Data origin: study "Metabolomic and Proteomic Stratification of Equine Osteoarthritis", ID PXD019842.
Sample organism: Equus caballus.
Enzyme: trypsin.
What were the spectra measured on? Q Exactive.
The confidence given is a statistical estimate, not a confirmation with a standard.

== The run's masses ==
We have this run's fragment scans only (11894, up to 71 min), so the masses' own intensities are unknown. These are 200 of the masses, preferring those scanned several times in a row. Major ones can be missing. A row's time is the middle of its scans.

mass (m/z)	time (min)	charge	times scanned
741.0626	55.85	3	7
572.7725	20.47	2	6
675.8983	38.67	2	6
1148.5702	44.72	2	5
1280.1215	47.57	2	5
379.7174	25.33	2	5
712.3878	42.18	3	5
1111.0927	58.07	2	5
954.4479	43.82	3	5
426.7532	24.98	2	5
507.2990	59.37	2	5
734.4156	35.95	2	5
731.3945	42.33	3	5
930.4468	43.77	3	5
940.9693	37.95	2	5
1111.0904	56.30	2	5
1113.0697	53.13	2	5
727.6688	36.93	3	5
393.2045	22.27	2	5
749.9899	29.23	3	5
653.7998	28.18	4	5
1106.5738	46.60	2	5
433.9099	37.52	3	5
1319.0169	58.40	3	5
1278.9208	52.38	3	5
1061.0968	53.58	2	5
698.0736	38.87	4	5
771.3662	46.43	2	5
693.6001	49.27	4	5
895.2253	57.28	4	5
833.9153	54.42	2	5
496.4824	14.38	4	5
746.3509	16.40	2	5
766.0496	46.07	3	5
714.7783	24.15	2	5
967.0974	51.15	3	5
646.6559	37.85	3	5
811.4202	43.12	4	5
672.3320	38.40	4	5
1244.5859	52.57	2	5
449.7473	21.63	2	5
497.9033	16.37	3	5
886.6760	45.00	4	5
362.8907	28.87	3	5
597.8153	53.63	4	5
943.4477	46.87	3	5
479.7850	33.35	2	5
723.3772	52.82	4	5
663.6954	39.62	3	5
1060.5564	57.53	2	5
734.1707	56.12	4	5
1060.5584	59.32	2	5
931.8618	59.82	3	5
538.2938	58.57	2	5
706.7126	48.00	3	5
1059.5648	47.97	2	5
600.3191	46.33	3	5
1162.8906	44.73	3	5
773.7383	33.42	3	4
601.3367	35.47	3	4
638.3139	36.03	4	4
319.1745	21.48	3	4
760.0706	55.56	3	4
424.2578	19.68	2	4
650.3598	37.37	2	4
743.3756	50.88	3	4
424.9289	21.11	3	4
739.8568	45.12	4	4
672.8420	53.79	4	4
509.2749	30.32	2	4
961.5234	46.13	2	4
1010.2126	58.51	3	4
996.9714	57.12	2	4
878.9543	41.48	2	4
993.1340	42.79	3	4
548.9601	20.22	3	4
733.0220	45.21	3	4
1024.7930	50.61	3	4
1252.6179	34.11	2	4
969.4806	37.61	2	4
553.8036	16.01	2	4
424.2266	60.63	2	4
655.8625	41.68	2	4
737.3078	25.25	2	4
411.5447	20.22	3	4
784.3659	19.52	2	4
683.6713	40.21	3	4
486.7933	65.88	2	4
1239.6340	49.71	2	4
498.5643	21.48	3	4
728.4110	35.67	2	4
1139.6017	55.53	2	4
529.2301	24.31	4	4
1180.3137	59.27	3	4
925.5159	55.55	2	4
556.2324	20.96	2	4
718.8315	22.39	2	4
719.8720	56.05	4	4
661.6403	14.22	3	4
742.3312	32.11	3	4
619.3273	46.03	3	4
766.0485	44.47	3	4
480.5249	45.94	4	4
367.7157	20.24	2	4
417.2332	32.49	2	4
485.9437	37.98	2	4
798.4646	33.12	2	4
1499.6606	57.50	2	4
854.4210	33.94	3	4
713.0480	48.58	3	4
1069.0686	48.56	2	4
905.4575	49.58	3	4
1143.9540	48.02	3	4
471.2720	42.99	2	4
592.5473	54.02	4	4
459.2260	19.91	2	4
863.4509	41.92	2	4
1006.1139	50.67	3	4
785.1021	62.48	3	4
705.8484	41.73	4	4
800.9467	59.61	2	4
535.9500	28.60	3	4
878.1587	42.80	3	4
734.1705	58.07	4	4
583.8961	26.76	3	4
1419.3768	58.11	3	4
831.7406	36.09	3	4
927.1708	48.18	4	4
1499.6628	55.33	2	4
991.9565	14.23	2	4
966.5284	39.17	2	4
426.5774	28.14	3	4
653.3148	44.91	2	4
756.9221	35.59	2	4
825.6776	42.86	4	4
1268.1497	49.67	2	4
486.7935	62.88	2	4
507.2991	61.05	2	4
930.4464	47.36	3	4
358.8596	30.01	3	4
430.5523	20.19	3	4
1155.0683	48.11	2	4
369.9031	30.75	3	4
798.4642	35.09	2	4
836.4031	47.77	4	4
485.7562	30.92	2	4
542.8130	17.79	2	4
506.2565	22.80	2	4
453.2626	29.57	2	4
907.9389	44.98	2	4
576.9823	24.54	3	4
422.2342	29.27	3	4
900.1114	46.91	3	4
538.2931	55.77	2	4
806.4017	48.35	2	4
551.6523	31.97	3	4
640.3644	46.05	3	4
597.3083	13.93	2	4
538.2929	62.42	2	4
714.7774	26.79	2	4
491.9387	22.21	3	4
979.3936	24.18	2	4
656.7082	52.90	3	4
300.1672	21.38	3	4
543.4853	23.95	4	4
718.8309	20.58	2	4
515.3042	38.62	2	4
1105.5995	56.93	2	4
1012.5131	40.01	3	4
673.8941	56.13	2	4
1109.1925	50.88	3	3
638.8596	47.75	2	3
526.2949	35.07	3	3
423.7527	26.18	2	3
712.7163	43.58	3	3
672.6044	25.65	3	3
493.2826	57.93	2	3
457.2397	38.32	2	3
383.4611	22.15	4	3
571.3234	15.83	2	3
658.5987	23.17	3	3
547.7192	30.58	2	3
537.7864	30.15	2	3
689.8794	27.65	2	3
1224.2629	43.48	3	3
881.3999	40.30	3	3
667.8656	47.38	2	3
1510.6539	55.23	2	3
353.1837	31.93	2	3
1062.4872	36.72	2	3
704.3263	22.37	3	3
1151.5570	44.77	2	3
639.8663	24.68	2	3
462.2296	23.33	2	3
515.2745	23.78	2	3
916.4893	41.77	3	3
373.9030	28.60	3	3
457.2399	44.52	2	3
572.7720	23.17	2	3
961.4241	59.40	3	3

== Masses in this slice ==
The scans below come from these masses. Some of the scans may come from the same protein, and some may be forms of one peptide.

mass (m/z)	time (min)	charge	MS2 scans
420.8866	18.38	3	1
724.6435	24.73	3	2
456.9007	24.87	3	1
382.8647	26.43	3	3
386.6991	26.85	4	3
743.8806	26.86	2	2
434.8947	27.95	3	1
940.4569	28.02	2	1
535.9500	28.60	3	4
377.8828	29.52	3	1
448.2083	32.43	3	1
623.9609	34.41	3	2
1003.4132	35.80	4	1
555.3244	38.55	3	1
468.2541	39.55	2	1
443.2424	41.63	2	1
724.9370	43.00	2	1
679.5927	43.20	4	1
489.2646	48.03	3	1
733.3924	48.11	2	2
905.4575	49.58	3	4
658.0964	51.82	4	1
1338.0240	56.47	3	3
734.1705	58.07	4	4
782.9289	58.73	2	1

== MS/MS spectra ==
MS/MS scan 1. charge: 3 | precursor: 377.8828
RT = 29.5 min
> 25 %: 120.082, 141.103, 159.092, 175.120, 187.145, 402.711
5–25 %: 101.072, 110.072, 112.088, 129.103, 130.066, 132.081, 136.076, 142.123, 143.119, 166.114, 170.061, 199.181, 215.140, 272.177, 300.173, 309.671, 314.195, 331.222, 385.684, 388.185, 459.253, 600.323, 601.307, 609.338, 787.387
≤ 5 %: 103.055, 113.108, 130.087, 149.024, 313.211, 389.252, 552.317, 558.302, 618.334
Peptide call: LTWLASERR
Match probability: 75%
Runners-up: LTLWASERR (20%)
Two adjacent residues could be the other way round.
Fragment annotation for the leading candidate:
- immonium R-NH3, 112.09
- immonium W, 159.09
- y_2++, 166.11
- y_1, 175.12
- a_2, 187.15
- b_2, 215.14
- internal WL-CO, 272.18
- internal WL, 300.17
- y_5++, 309.67
- y_2-H2O, 313.21
- y_2-NH3, 314.20
- y_2, 331.22
- y_7++, 459.25
- y_5-H2O, 600.32
- y_5-NH3, 601.31
- y_5, 618.33

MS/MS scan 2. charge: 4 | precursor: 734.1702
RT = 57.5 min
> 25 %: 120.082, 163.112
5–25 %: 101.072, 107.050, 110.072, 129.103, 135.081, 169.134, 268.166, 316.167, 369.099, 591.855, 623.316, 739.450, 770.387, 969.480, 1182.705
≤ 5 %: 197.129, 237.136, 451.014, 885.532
Peptide call: HVSLEGFAQPVAVFLGVPFAKPPLGSLR
Match probability: 60%
Runners-up: other (40%)
Fragment annotation:
- immonium Q, 101.07
- immonium H, 110.07
- immonium F, 120.08
- b_2, 237.14
- internal PVA, 268.17
- internal PFA, 316.17
- y_11++, 591.86
- b_6, 623.32
- y_7, 739.45
- b_7, 770.39
- b_9, 969.48
- y_11, 1182.71

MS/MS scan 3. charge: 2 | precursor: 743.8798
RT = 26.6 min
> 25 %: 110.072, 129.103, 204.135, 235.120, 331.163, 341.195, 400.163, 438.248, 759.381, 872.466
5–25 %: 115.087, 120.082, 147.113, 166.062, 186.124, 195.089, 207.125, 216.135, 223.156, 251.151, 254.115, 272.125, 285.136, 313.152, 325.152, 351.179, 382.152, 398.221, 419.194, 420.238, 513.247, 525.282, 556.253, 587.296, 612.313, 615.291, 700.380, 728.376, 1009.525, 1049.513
Peptide call: SKDFHLFSSPHGK
Match probability: 99%
Fragment annotation:
- immonium H, 110.07
- immonium F, 120.08
- y_1-H2O, 129.10
- y_1, 147.11
- y_2-H2O, 186.12
- internal HG, 195.09
- y_2, 204.14
- internal PH-CO, 207.13
- b_2, 216.14
- internal HL-CO, 223.16
- internal PH, 235.12
- internal HL, 251.15
- internal SSP-H2O, 254.12
- internal SSP, 272.13
- internal FH, 285.14
- b_3-H2O, 313.15
- b_3, 331.16
- y_3, 341.20
- internal FHL, 398.22
- internal DFH, 400.16
- internal FSSP, 419.19
- y_4-H2O, 420.24
- y_4, 438.25
- internal DFHL, 513.25
- y_5, 525.28
- a_5, 587.30
- y_6, 612.31
- b_5, 615.29
- a_6, 700.38
- b_6, 728.38
- y_7, 759.38
- y_8, 872.47
- y_9, 1009.53
- b_9, 1049.51

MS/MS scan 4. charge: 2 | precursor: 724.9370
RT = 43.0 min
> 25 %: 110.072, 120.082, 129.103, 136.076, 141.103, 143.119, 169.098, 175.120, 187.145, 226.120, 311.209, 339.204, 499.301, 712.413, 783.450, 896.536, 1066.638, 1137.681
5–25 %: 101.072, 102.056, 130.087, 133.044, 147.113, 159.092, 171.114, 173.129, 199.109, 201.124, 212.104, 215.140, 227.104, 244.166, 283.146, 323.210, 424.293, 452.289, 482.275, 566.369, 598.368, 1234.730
Peptide call: TLPAGLLANVPNLR
Match probability: 99%
Fragment annotation:
- y_1, 175.12
- a_2, 187.15
- b_2, 215.14
- internal PAG, 226.12
- internal LPAG, 339.20
- internal PAGLL, 452.29
- y_4-NH3, 482.28
- y_4, 499.30
- y_5, 598.37
- y_6, 712.41
- y_7, 783.45
- y_8, 896.54
- y_10, 1066.64
- y_11, 1137.68
- y_12, 1234.73

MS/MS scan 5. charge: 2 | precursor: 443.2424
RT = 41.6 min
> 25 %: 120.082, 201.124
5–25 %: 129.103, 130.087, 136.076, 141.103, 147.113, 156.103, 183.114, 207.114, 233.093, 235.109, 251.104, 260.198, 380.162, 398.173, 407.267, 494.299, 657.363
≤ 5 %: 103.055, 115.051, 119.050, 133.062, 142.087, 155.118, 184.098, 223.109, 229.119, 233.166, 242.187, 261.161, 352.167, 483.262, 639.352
Peptide call: DIYSFLK
Match probability: 90%
Fragment annotation:
- immonium F, 120.08
- y_1-H2O, 129.10
- y_1-NH3, 130.09
- immonium Y, 136.08
- y_1, 147.11
- a_2, 201.12
- internal SF-CO, 207.11
- internal YS-CO, 223.11
- b_2, 229.12
- internal YS-H2O, 233.09
- internal FL-CO, 233.17
- internal SF, 235.11
- y_2-H2O, 242.19
- internal YS, 251.10
- y_2, 260.20
- internal FL, 261.16
- internal YSF-H2O, 380.16
- internal YSF, 398.17
- y_3, 407.27
- y_4, 494.30
- y_5-H2O, 639.35
- y_5, 657.36

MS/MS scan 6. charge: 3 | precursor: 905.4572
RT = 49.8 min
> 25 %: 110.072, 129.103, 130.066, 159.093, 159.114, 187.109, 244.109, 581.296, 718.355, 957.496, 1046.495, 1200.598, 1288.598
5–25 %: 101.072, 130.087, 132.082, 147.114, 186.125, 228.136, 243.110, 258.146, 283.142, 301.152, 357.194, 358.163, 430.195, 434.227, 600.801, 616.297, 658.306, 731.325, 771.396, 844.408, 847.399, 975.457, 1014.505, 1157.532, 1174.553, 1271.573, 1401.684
Peptide call: SVDGKEDLIWGLLNQAQEHFGTEK
Match probability: 99%
Fragment annotation:
- immonium Q, 101.07
- immonium H, 110.07
- y_1-H2O, 129.10
- y_1-NH3, 130.09
- y_1, 147.11
- immonium W, 159.09
- a_2, 159.11
- internal GK, 186.13
- b_2, 187.11
- internal LN, 228.14
- internal NQ, 243.11
- internal WG, 244.11
- y_2-H2O, 258.15
- internal DGK, 301.15
- internal IWG, 357.19
- internal EDL, 358.16
- internal DGKE, 430.20
- y_4, 434.23
- y_5, 581.30
- b_11++, 600.80
- b_6, 616.30
- y_6, 718.36
- b_7, 731.33
- b_8, 844.41
- y_7, 847.40
- b_9, 957.50
- y_8, 975.46
- y_9, 1046.50
- y_10-NH3, 1157.53
- y_10, 1174.55
- b_11, 1200.60
- y_11-NH3, 1271.57
- y_11, 1288.60
- y_12, 1401.68

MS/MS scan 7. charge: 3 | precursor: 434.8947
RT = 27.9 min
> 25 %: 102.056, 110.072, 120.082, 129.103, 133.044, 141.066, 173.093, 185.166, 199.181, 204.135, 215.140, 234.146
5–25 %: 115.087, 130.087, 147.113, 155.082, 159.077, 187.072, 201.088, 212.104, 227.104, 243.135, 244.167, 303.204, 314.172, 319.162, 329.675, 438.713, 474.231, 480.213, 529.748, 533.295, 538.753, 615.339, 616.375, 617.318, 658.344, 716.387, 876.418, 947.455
Peptide call: LLEAC[+57.0215]TFH[+57.0215]RV
Match probability: 70%
Runners-up: other (30%)
Fragment annotation:
- immonium E, 102.06
- immonium H, 110.07
- immonium F, 120.08
- immonium C(cam), 133.04
- a_2, 199.18
- internal LEA, 314.17
- y_6++, 438.71
- y_7++, 474.23
- y_8-H2O++, 529.75
- y_8++, 538.75
- y_4, 615.34
- y_5, 716.39
- y_6, 876.42
- y_7, 947.46

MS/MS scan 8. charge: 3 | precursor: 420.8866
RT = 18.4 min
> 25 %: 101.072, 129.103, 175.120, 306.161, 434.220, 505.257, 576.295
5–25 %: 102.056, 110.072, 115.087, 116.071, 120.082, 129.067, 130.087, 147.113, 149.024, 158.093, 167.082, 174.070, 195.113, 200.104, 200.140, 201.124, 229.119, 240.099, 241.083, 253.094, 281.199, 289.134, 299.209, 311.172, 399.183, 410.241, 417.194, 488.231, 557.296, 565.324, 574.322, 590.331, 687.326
Peptide call: AKVEEQAAQMR
Match probability: 99%
Fragment annotation:
- immonium Q, 101.07
- immonium E, 102.06
- y_1-NH3, 158.09
- y_1, 175.12
- internal QA, 200.10
- b_2, 200.14
- internal VE-CO, 201.12
- internal VE, 229.12
- b_3-H2O, 281.20
- y_2-NH3, 289.13
- b_3, 299.21
- y_2, 306.16
- b_4-H2O, 410.24
- y_3, 434.22
- y_4-NH3, 488.23
- y_4, 505.26
- b_5, 557.30
- y_5, 576.30
- y_6-NH3, 687.33

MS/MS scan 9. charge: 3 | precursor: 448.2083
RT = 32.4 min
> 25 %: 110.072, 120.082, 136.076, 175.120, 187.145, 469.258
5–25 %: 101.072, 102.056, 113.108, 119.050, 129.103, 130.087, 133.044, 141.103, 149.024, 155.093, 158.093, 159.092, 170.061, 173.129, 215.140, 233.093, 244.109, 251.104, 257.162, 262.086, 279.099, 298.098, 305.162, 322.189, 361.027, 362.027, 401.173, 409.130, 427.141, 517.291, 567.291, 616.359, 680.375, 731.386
Peptide call: HC[+57.0215]EFDK[+57.0215]FFR
Match probability: 50%
Runners-up: HC[+57.0215]EFD[+57.0215]KFFR (20%); other (30%)
The peaks do not settle the modification site.
Fragment annotation for the leading candidate:
- immonium E, 102.06
- immonium H, 110.07
- immonium F, 120.08
- immonium C(cam), 133.04
- y_1-NH3, 158.09
- y_1, 175.12
- b_2, 298.10
- y_2-NH3, 305.16
- y_2, 322.19
- b_3-H2O, 409.13
- b_3, 427.14
- y_3, 469.26

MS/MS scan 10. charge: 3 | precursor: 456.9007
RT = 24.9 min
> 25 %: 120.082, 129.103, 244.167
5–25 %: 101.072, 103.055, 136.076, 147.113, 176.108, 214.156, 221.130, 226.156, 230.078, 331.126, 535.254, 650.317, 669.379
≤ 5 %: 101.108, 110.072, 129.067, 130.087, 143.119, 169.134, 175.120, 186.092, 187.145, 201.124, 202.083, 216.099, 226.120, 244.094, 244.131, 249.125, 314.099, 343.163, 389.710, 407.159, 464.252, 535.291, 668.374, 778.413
Peptide call: FTNDIKDAGYPK
Match probability: 99%
Fragment annotation:
- internal AG-CO, 101.07
- immonium K, 101.11
- immonium F, 120.08
- internal AG, 129.07
- y_1-H2O, 129.10
- y_1-NH3, 130.09
- immonium Y, 136.08
- y_1, 147.11
- internal ND-CO, 202.08
- internal TN, 216.10
- a_2, 221.13
- y_2-H2O, 226.16
- internal ND, 230.08
- internal DAG, 244.09
- internal KD, 244.13
- y_2, 244.17
- b_2, 249.13
- internal TND, 331.13
- internal NDI, 343.16
- y_7++, 389.71
- internal DAGY, 407.16
- y_4, 464.25
- y_5, 535.29
- y_6, 650.32
- y_7, 778.41

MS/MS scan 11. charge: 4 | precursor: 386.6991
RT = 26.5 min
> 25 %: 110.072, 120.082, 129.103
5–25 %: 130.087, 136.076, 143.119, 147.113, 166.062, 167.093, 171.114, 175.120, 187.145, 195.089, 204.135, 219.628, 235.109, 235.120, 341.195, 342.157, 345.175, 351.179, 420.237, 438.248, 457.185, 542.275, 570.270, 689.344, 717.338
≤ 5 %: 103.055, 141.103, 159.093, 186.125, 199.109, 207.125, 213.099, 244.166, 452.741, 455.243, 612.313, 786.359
Peptide call: SKDFH[+57.0215]LFSSPHGK
Match probability: 15%
Runners-up: [+57.0215]-SKDFHLFSSPHGK (15%); other (70%)
The peaks do not settle the modification site.
Fragment annotation for the leading candidate:
- immonium H, 110.07
- immonium F, 120.08
- y_1-H2O, 129.10
- y_1-NH3, 130.09
- y_1, 147.11
- y_2-H2O, 186.13
- b_2-NH3, 199.11
- y_2, 204.14
- y_4++, 219.63
- y_3, 341.20
- y_4-H2O, 420.24
- y_4, 438.25
- internal FH[+57.0215]L, 455.24
- internal DFH[+57.0215], 457.19
- internal H[+57.0215]LFS, 542.28
- internal DFH[+57.0215]L, 570.27
- y_6, 612.31

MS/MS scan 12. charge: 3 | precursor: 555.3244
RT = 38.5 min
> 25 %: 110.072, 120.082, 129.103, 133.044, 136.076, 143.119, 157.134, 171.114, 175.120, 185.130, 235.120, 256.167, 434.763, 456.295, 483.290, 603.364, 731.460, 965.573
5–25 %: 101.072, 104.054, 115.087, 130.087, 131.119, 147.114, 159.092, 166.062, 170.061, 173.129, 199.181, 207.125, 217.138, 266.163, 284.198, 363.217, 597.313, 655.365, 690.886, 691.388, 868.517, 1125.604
Peptide call: GLIAALC[+57.0215]PHKFPALR
Match probability: 99%
Fragment annotation:
- immonium H, 110.07
- immonium F, 120.08
- immonium C(cam), 133.04
- a_2, 143.12
- internal IA-CO, 157.13
- b_2, 171.11
- y_1, 175.12
- internal IA, 185.13
- internal PH-CO, 207.13
- internal PH, 235.12
- internal IAA, 256.17
- internal HK, 266.16
- b_3, 284.20
- internal PHK, 363.22
- y_7++, 434.76
- y_4, 456.30
- y_8++, 483.29
- y_5, 603.36
- y_11++, 655.37
- y_12++, 690.89
- y_12++ isotope, 691.39
- y_6, 731.46
- y_7, 868.52
- y_8, 965.57
- y_9, 1125.60

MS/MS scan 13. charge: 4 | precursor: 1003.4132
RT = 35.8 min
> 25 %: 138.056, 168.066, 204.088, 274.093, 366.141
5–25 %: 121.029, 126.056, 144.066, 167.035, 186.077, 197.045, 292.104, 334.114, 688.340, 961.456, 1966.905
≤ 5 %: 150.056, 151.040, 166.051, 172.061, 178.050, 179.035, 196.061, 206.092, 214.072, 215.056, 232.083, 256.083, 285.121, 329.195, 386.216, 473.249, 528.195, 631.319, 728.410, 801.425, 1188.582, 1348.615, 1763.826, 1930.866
Peptide call: no peptide assigned

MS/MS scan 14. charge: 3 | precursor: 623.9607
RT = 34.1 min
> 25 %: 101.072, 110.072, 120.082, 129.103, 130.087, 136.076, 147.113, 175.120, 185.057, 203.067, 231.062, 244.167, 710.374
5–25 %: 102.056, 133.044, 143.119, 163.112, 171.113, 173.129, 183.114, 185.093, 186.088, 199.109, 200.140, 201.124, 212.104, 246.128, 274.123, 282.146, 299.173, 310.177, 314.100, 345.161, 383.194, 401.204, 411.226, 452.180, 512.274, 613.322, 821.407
Peptide call: DDTEC[+57.0215]LANLQPTTTYK
Match probability: 90%
Fragment annotation:
- immonium Q, 101.07
- immonium E, 102.06
- y_1-H2O, 129.10
- y_1-NH3, 130.09
- immonium C(cam), 133.04
- immonium Y, 136.08
- y_1, 147.11
- a_2, 203.07
- b_2, 231.06
- internal LAN, 299.17
- y_2, 310.18
- b_3-H2O, 314.10
- internal C[+57.0215]LA, 345.16
- internal PTTT, 401.20
- y_3, 411.23
- y_4, 512.27
- y_5, 613.32
- y_6, 710.37
- y_7-NH3, 821.41

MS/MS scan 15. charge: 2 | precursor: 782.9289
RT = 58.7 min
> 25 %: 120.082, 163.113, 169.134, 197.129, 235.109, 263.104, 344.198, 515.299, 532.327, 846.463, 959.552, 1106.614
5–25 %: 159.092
Peptide call: DFPVFLWQPFLR
Match probability: 90%
Fragment annotation:
- immonium F, 120.08
- immonium W, 159.09
- internal PV-CO, 169.13
- internal PV, 197.13
- a_2, 235.11
- b_2, 263.10
- internal FPV, 344.20
- y_4-NH3, 515.30
- y_4, 532.33
- y_6, 846.46
- y_7, 959.55
- y_8, 1106.61

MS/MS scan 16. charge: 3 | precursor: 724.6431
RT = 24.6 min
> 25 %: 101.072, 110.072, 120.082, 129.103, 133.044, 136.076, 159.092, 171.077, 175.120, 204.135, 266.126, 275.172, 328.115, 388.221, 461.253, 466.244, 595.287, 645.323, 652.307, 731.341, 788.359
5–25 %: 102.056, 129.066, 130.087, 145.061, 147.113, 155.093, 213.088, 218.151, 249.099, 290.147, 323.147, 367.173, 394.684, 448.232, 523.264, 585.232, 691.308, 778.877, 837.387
Peptide call: HQTVEQNTDGC[+57.0215]NPDD[+57.0215]WAK
Match probability: 20%
Runners-up: HQTVEQNTDGC[+57.0215]NPD[+57.0215]DWAK (20%); HQTVEQNTDGC[+57.0215]NPDDWAK[+57.0215] (5%); other (55%)
The peaks do not settle the modification site.
Fragment annotation for the leading candidate:
- immonium Q, 101.07
- immonium E, 102.06
- immonium H, 110.07
- y_1-H2O, 129.10
- y_1-NH3, 130.09
- immonium C(cam), 133.04
- y_1, 147.11
- immonium W, 159.09
- y_2, 218.15
- b_2-NH3, 249.10
- b_2, 266.13
- b_3, 367.17
- y_6++, 394.68
- b_4-H2O, 448.23
- b_4, 466.24
- b_5, 595.29
- y_5, 691.31
- y_6, 788.36
- b_7, 837.39

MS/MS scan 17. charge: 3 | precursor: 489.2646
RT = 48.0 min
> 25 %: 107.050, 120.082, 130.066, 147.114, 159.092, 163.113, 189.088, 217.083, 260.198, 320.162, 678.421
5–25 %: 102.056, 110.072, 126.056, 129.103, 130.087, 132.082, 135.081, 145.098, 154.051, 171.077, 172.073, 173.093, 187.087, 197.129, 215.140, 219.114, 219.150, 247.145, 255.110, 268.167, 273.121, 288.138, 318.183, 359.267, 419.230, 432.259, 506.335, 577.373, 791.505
Peptide call: SEGNTWLTAFVLK
Match probability: 99%
Fragment annotation:
- immonium E, 102.06
- immonium F, 120.08
- y_1-H2O, 129.10
- y_1-NH3, 130.09
- internal TA-CO, 145.10
- y_1, 147.11
- immonium W, 159.09
- internal GN, 172.07
- internal TA, 173.09
- a_2, 189.09
- internal LT-H2O, 197.13
- internal LT, 215.14
- b_2, 217.08
- internal AF, 219.11
- internal FV-CO, 219.15
- internal FV, 247.15
- internal GNT-H2O, 255.11
- y_2, 260.20
- internal GNT, 273.12
- internal AFV, 318.18
- internal TAF, 320.16
- y_3, 359.27
- internal TAFV, 419.23
- y_4, 506.34
- y_5, 577.37
- y_6, 678.42
- y_7, 791.51

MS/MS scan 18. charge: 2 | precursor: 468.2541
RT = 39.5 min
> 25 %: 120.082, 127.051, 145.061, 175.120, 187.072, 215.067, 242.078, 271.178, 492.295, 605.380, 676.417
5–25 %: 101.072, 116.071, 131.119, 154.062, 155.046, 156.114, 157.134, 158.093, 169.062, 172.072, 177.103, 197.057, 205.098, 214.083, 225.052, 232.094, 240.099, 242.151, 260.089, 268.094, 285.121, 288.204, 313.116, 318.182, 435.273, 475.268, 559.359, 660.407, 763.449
Peptide call: [+57.0215]-DSALGFLR
Match probability: 80%
Runners-up: D[+57.0215]SALGFLR (5%)
The peaks do not settle the modification site.
Fragment annotation for the leading candidate:
- immonium F, 120.08
- a_1, 145.06
- y_1-NH3, 158.09
- y_1, 175.12
- internal GF-CO, 177.10
- internal GF, 205.10
- a_2, 232.09
- b_2-H2O, 242.08
- internal ALG, 242.15
- b_2, 260.09
- y_2-NH3, 271.18
- y_2, 288.20
- b_3-H2O, 313.12
- internal LGF, 318.18
- y_3, 435.27
- y_4-NH3, 475.27
- y_4, 492.30
- y_5, 605.38
- y_6, 676.42
- y_7, 763.45

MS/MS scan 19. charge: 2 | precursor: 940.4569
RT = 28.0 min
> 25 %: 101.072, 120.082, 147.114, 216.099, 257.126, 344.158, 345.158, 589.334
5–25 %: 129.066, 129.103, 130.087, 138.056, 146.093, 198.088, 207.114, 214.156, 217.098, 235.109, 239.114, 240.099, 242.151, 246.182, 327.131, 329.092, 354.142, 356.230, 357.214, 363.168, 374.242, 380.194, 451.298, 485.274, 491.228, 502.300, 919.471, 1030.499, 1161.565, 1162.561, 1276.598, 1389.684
Peptide call: FSQQLNN[+0.9840]QGC[+57.0215]LSQQVK
Match probability: 55%
Runners-up: FSQQLN[+0.9840]NQGC[+57.0215]LSQQVK (35%); FSQQLNNQ[+0.9840]GC[+57.0215]LSQQVK (10%)
The peaks do not settle the modification site.
Fragment annotation for the leading candidate:
- immonium Q, 101.07
- immonium F, 120.08
- y_1-H2O, 129.10
- y_1-NH3, 130.09
- y_1, 147.11
- internal SQ-H2O, 198.09
- a_2, 207.11
- internal QL-CO, 214.16
- internal SQ, 216.10
- b_2-H2O, 217.10
- b_2, 235.11
- internal QL, 242.15
- y_2, 246.18
- internal QQ, 257.13
- internal SQQ, 344.16
- b_3-H2O, 345.16
- y_3-H2O, 356.23
- y_3-NH3, 357.21
- b_3, 363.17
- y_3, 374.24
- y_4-NH3, 485.27
- b_4, 491.23
- y_4, 502.30
- y_5, 589.33
- y_8, 919.47
- y_9-NH3, 1030.50
- y_10, 1162.56
- y_11, 1276.60
- y_12, 1389.68

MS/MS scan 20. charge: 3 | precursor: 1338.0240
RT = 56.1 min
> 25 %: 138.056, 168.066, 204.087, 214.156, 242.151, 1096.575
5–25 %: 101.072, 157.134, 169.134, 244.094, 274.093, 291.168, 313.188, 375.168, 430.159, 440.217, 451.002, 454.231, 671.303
Peptide call: [+57.0215]-AIADNEADAVTLDAGLVFEAGLSPYNLKPVVAEFYGSK
Match probability: 40%
Runners-up: other (60%)
Fragment annotation:
- a_1, 101.07
- a_2, 214.16
- b_2, 242.15
- internal NE, 244.09
- y_3, 291.17
- b_3, 313.19
- internal PYN, 375.17
- internal ADNE, 430.16
- y_4, 454.23
- b_6, 671.30
- y_10, 1096.58

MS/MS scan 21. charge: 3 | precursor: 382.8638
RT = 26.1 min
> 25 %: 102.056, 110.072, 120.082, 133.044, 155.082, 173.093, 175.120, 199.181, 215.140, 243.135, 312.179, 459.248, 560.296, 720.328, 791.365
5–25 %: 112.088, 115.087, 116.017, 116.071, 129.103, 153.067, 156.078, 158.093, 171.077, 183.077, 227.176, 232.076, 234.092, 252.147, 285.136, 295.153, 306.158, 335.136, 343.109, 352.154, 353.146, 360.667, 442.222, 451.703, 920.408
Peptide call: LLEAC[+57.0215]TFHR
Match probability: 99%
Fragment annotation:
- immonium E, 102.06
- immonium H, 110.07
- immonium R-NH3, 112.09
- immonium F, 120.08
- immonium C(cam), 133.04
- y_1-NH3, 158.09
- y_1, 175.12
- a_2, 199.18
- internal LE-CO, 215.14
- b_2, 227.18
- internal AC[+57.0215], 232.08
- internal LE, 243.14
- internal FH, 285.14
- y_2-NH3, 295.15
- y_2, 312.18
- y_5-NH3++, 352.15
- y_5++, 360.67
- y_3-NH3, 442.22
- y_7-H2O++, 451.70
- y_3, 459.25
- y_4, 560.30
- y_5, 720.33
- y_6, 791.37
- y_7, 920.41

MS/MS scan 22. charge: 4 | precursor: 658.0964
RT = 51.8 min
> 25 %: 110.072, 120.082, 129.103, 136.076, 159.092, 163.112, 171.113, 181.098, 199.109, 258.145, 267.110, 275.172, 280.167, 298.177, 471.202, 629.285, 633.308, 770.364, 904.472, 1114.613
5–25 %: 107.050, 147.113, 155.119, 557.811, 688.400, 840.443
Peptide call: HEFGWILPTVMGFPLSEGKLDQK
Match probability: 90%
Fragment annotation:
- immonium H, 110.07
- immonium F, 120.08
- y_1-H2O, 129.10
- y_1, 147.11
- immonium W, 159.09
- internal PT-CO, 171.11
- internal PT-H2O, 181.10
- internal PT, 199.11
- y_2-NH3, 258.15
- b_2, 267.11
- y_2, 275.17
- internal PTV-H2O, 280.17
- internal PTV, 298.18
- b_4, 471.20
- y_10++, 557.81
- internal PTVMGF, 633.31
- y_6, 688.40
- b_6, 770.36
- y_8, 904.47
- y_10, 1114.61

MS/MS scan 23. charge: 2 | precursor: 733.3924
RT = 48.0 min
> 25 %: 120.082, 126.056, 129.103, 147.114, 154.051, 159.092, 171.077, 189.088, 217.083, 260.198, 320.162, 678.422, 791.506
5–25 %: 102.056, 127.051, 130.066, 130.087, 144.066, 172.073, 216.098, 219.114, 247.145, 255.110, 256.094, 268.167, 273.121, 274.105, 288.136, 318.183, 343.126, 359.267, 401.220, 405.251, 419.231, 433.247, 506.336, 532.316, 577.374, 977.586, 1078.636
Same neutral mass as scan 17, at another charge and at about the same time. The peaks in common include that scan's b_2, y_1, y_2, y_3, y_4, y_5, y_6 and y_7.
Peptide call: SEGNTWLTAFVLK
Match probability: 99%
Fragment annotation:
- immonium E, 102.06
- immonium F, 120.08
- y_1-H2O, 129.10
- y_1-NH3, 130.09
- y_1, 147.11
- immonium W, 159.09
- internal GN, 172.07
- a_2, 189.09
- internal NT, 216.10
- b_2, 217.08
- internal AF, 219.11
- internal FV, 247.15
- internal GNT-H2O, 255.11
- b_3-H2O, 256.09
- y_2, 260.20
- internal GNT, 273.12
- b_3, 274.11
- internal TW, 288.14
- internal AFV, 318.18
- internal TAF, 320.16
- y_3, 359.27
- internal TWL, 401.22
- internal TAFV, 419.23
- internal LTAF, 433.25
- y_4, 506.34
- y_5, 577.37
- y_6, 678.42
- y_7, 791.51
- y_8, 977.59
- y_9, 1078.64

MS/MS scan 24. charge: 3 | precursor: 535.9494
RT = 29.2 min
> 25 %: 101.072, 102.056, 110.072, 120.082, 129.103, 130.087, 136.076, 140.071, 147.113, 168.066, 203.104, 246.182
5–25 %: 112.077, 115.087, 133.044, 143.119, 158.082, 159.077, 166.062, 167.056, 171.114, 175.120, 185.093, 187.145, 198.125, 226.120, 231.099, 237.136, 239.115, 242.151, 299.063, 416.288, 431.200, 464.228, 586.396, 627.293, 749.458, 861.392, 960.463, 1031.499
Peptide call: TEPQTHYYAVAVVK
Match probability: 90%
Fragment annotation:
- immonium Q, 101.07
- immonium E, 102.06
- immonium H, 110.07
- y_1-H2O, 129.10
- y_1-NH3, 130.09
- immonium Y, 136.08
- internal AV-CO, 143.12
- y_1, 147.11
- internal AV, 171.11
- internal PQ-CO, 198.13
- a_2, 203.10
- internal PQ, 226.12
- b_2, 231.10
- internal TH, 239.12
- internal AVA, 242.15
- y_2, 246.18
- y_4, 416.29
- internal PQTH, 464.23
- y_6, 586.40
- internal PQTHY, 627.29
- y_7, 749.46

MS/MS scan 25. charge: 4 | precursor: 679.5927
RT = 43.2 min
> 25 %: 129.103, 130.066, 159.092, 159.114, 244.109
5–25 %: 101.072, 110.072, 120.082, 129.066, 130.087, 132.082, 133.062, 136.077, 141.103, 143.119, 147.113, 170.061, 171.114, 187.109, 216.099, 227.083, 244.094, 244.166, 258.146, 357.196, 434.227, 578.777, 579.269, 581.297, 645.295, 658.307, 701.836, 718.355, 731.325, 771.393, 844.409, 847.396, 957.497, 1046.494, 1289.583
Relative to scan 6, the neutral mass is about 0.99 Da heavier. Shared peaks include that scan's b_8, b_9, y_1, y_4, y_5, y_6, y_7 and y_9. Moved by the same mass: that scan's y_11 to 1289.58.
Peptide call: SVDGKEDLIWGLLN[+0.9840]QAQEHFGTEK
Match probability: 80%
Runners-up: SVDGKEDLIWGLLNQ[+0.9840]AQEHFGTEK (15%)
The peaks do not settle the modification site.
Fragment annotation for the leading candidate:
- immonium Q, 101.07
- immonium H, 110.07
- immonium F, 120.08
- y_1-H2O, 129.10
- y_1-NH3, 130.09
- internal GL-CO, 143.12
- y_1, 147.11
- immonium W, 159.09
- a_2, 159.11
- internal GL, 171.11
- b_2, 187.11
- internal N[+0.9840]Q-CO, 216.10
- internal N[+0.9840]Q, 244.09
- internal WG, 244.11
- y_2-H2O, 258.15
- internal IWG, 357.20
- y_4, 434.23
- y_10-H2O++, 578.78
- y_10-NH3++, 579.27
- y_5, 581.30
- y_11++, 645.30
- y_12++, 701.84
- y_6, 718.36
- b_7, 731.33
- b_14++, 771.39
- b_8, 844.41
- y_7, 847.40
- b_9, 957.50
- y_9, 1046.49
- y_11, 1289.58

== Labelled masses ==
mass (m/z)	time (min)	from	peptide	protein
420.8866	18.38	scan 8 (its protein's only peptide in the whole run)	AKVEEQAAQMR	APOE (rests on one peptide)
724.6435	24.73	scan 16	HQTVEQNTDGC[+57.0215]NPDD[+57.0215]WAK (only a guess)	a variant or close relative of TF, if the peptide is right
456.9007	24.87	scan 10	FTNDIKDAGYPK	SMB domain-containing protein (F6VTD3)
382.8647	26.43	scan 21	LLEAC[+57.0215]TFHR	TF
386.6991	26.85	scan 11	SKDFH[+57.0215]LFSSPHGK (only a guess)	TF, if the peptide is right
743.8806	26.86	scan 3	SKDFHLFSSPHGK	TF
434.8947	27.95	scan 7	LLEAC[+57.0215]TFH[+57.0215]RV (uncertain)	TF, if the peptide is right
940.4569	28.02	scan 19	FSQQLNN[+0.9840]QGC[+57.0215]LSQQVK (site uncertain)	A2M
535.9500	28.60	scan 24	TEPQTHYYAVAVVK	TF
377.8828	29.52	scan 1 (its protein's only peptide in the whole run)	LTWLASERR (uncertain)	GON-4-like protein (A0A9L0TQL2), if the peptide is right (rests on one peptide)
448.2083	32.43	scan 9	HC[+57.0215]EFDK[+57.0215]FFR (uncertain)	TF, if the peptide is right
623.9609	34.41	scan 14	DDTEC[+57.0215]LANLQPTTTYK	TF (or a close relative)
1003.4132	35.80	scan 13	no label	-
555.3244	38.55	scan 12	GLIAALC[+57.0215]PHKFPALR	CD14
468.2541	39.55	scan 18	[+57.0215]-DSALGFLR (site uncertain)	TF
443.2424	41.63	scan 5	DIYSFLK	A2M
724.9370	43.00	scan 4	TLPAGLLANVPNLR	LRG1
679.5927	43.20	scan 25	SVDGKEDLIWGLLN[+0.9840]QAQEHFGTEK (site uncertain)	TF
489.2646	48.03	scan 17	SEGNTWLTAFVLK	A2M
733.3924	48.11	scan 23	SEGNTWLTAFVLK	A2M
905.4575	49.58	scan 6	SVDGKEDLIWGLLNQAQEHFGTEK	TF
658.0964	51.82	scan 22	HEFGWILPTVMGFPLSEGKLDQK	Carboxylic ester hydrolase (A0A9L0SFT5)
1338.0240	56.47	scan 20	[+57.0215]-AIADNEADAVTLDAGLVFEAGLSPYNLKPVVAEFYGSK (only a guess)	TF, if the peptide is right
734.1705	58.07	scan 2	HVSLEGFAQPVAVFLGVPFAKPPLGSLR (uncertain)	a variant or close relative of Carboxylic ester hydrolase (A0A9L0SFT5), if the peptide is right
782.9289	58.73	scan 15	DFPVFLWQPFLR	NIBAN1

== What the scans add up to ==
- Scans 3, 6, 14, 18, 21, 24 and 25: 6 peptides of Serotransferrin (TF, P27425). These scans cover residues 105-118, 276-312, 318-325, 660-675 and 697-705 of its 706 residues. 1 of the peptides could also come from a close relative. Scans 7, 9, 11, 16 and 20 may belong here too.
- Scans 5, 17, 19 and 23: 3 peptides of Alpha-2-macroglobulin (A2M, F6RI47). These scans cover residues 290-305, 667-673 and 1038-1050 of its 1476 residues.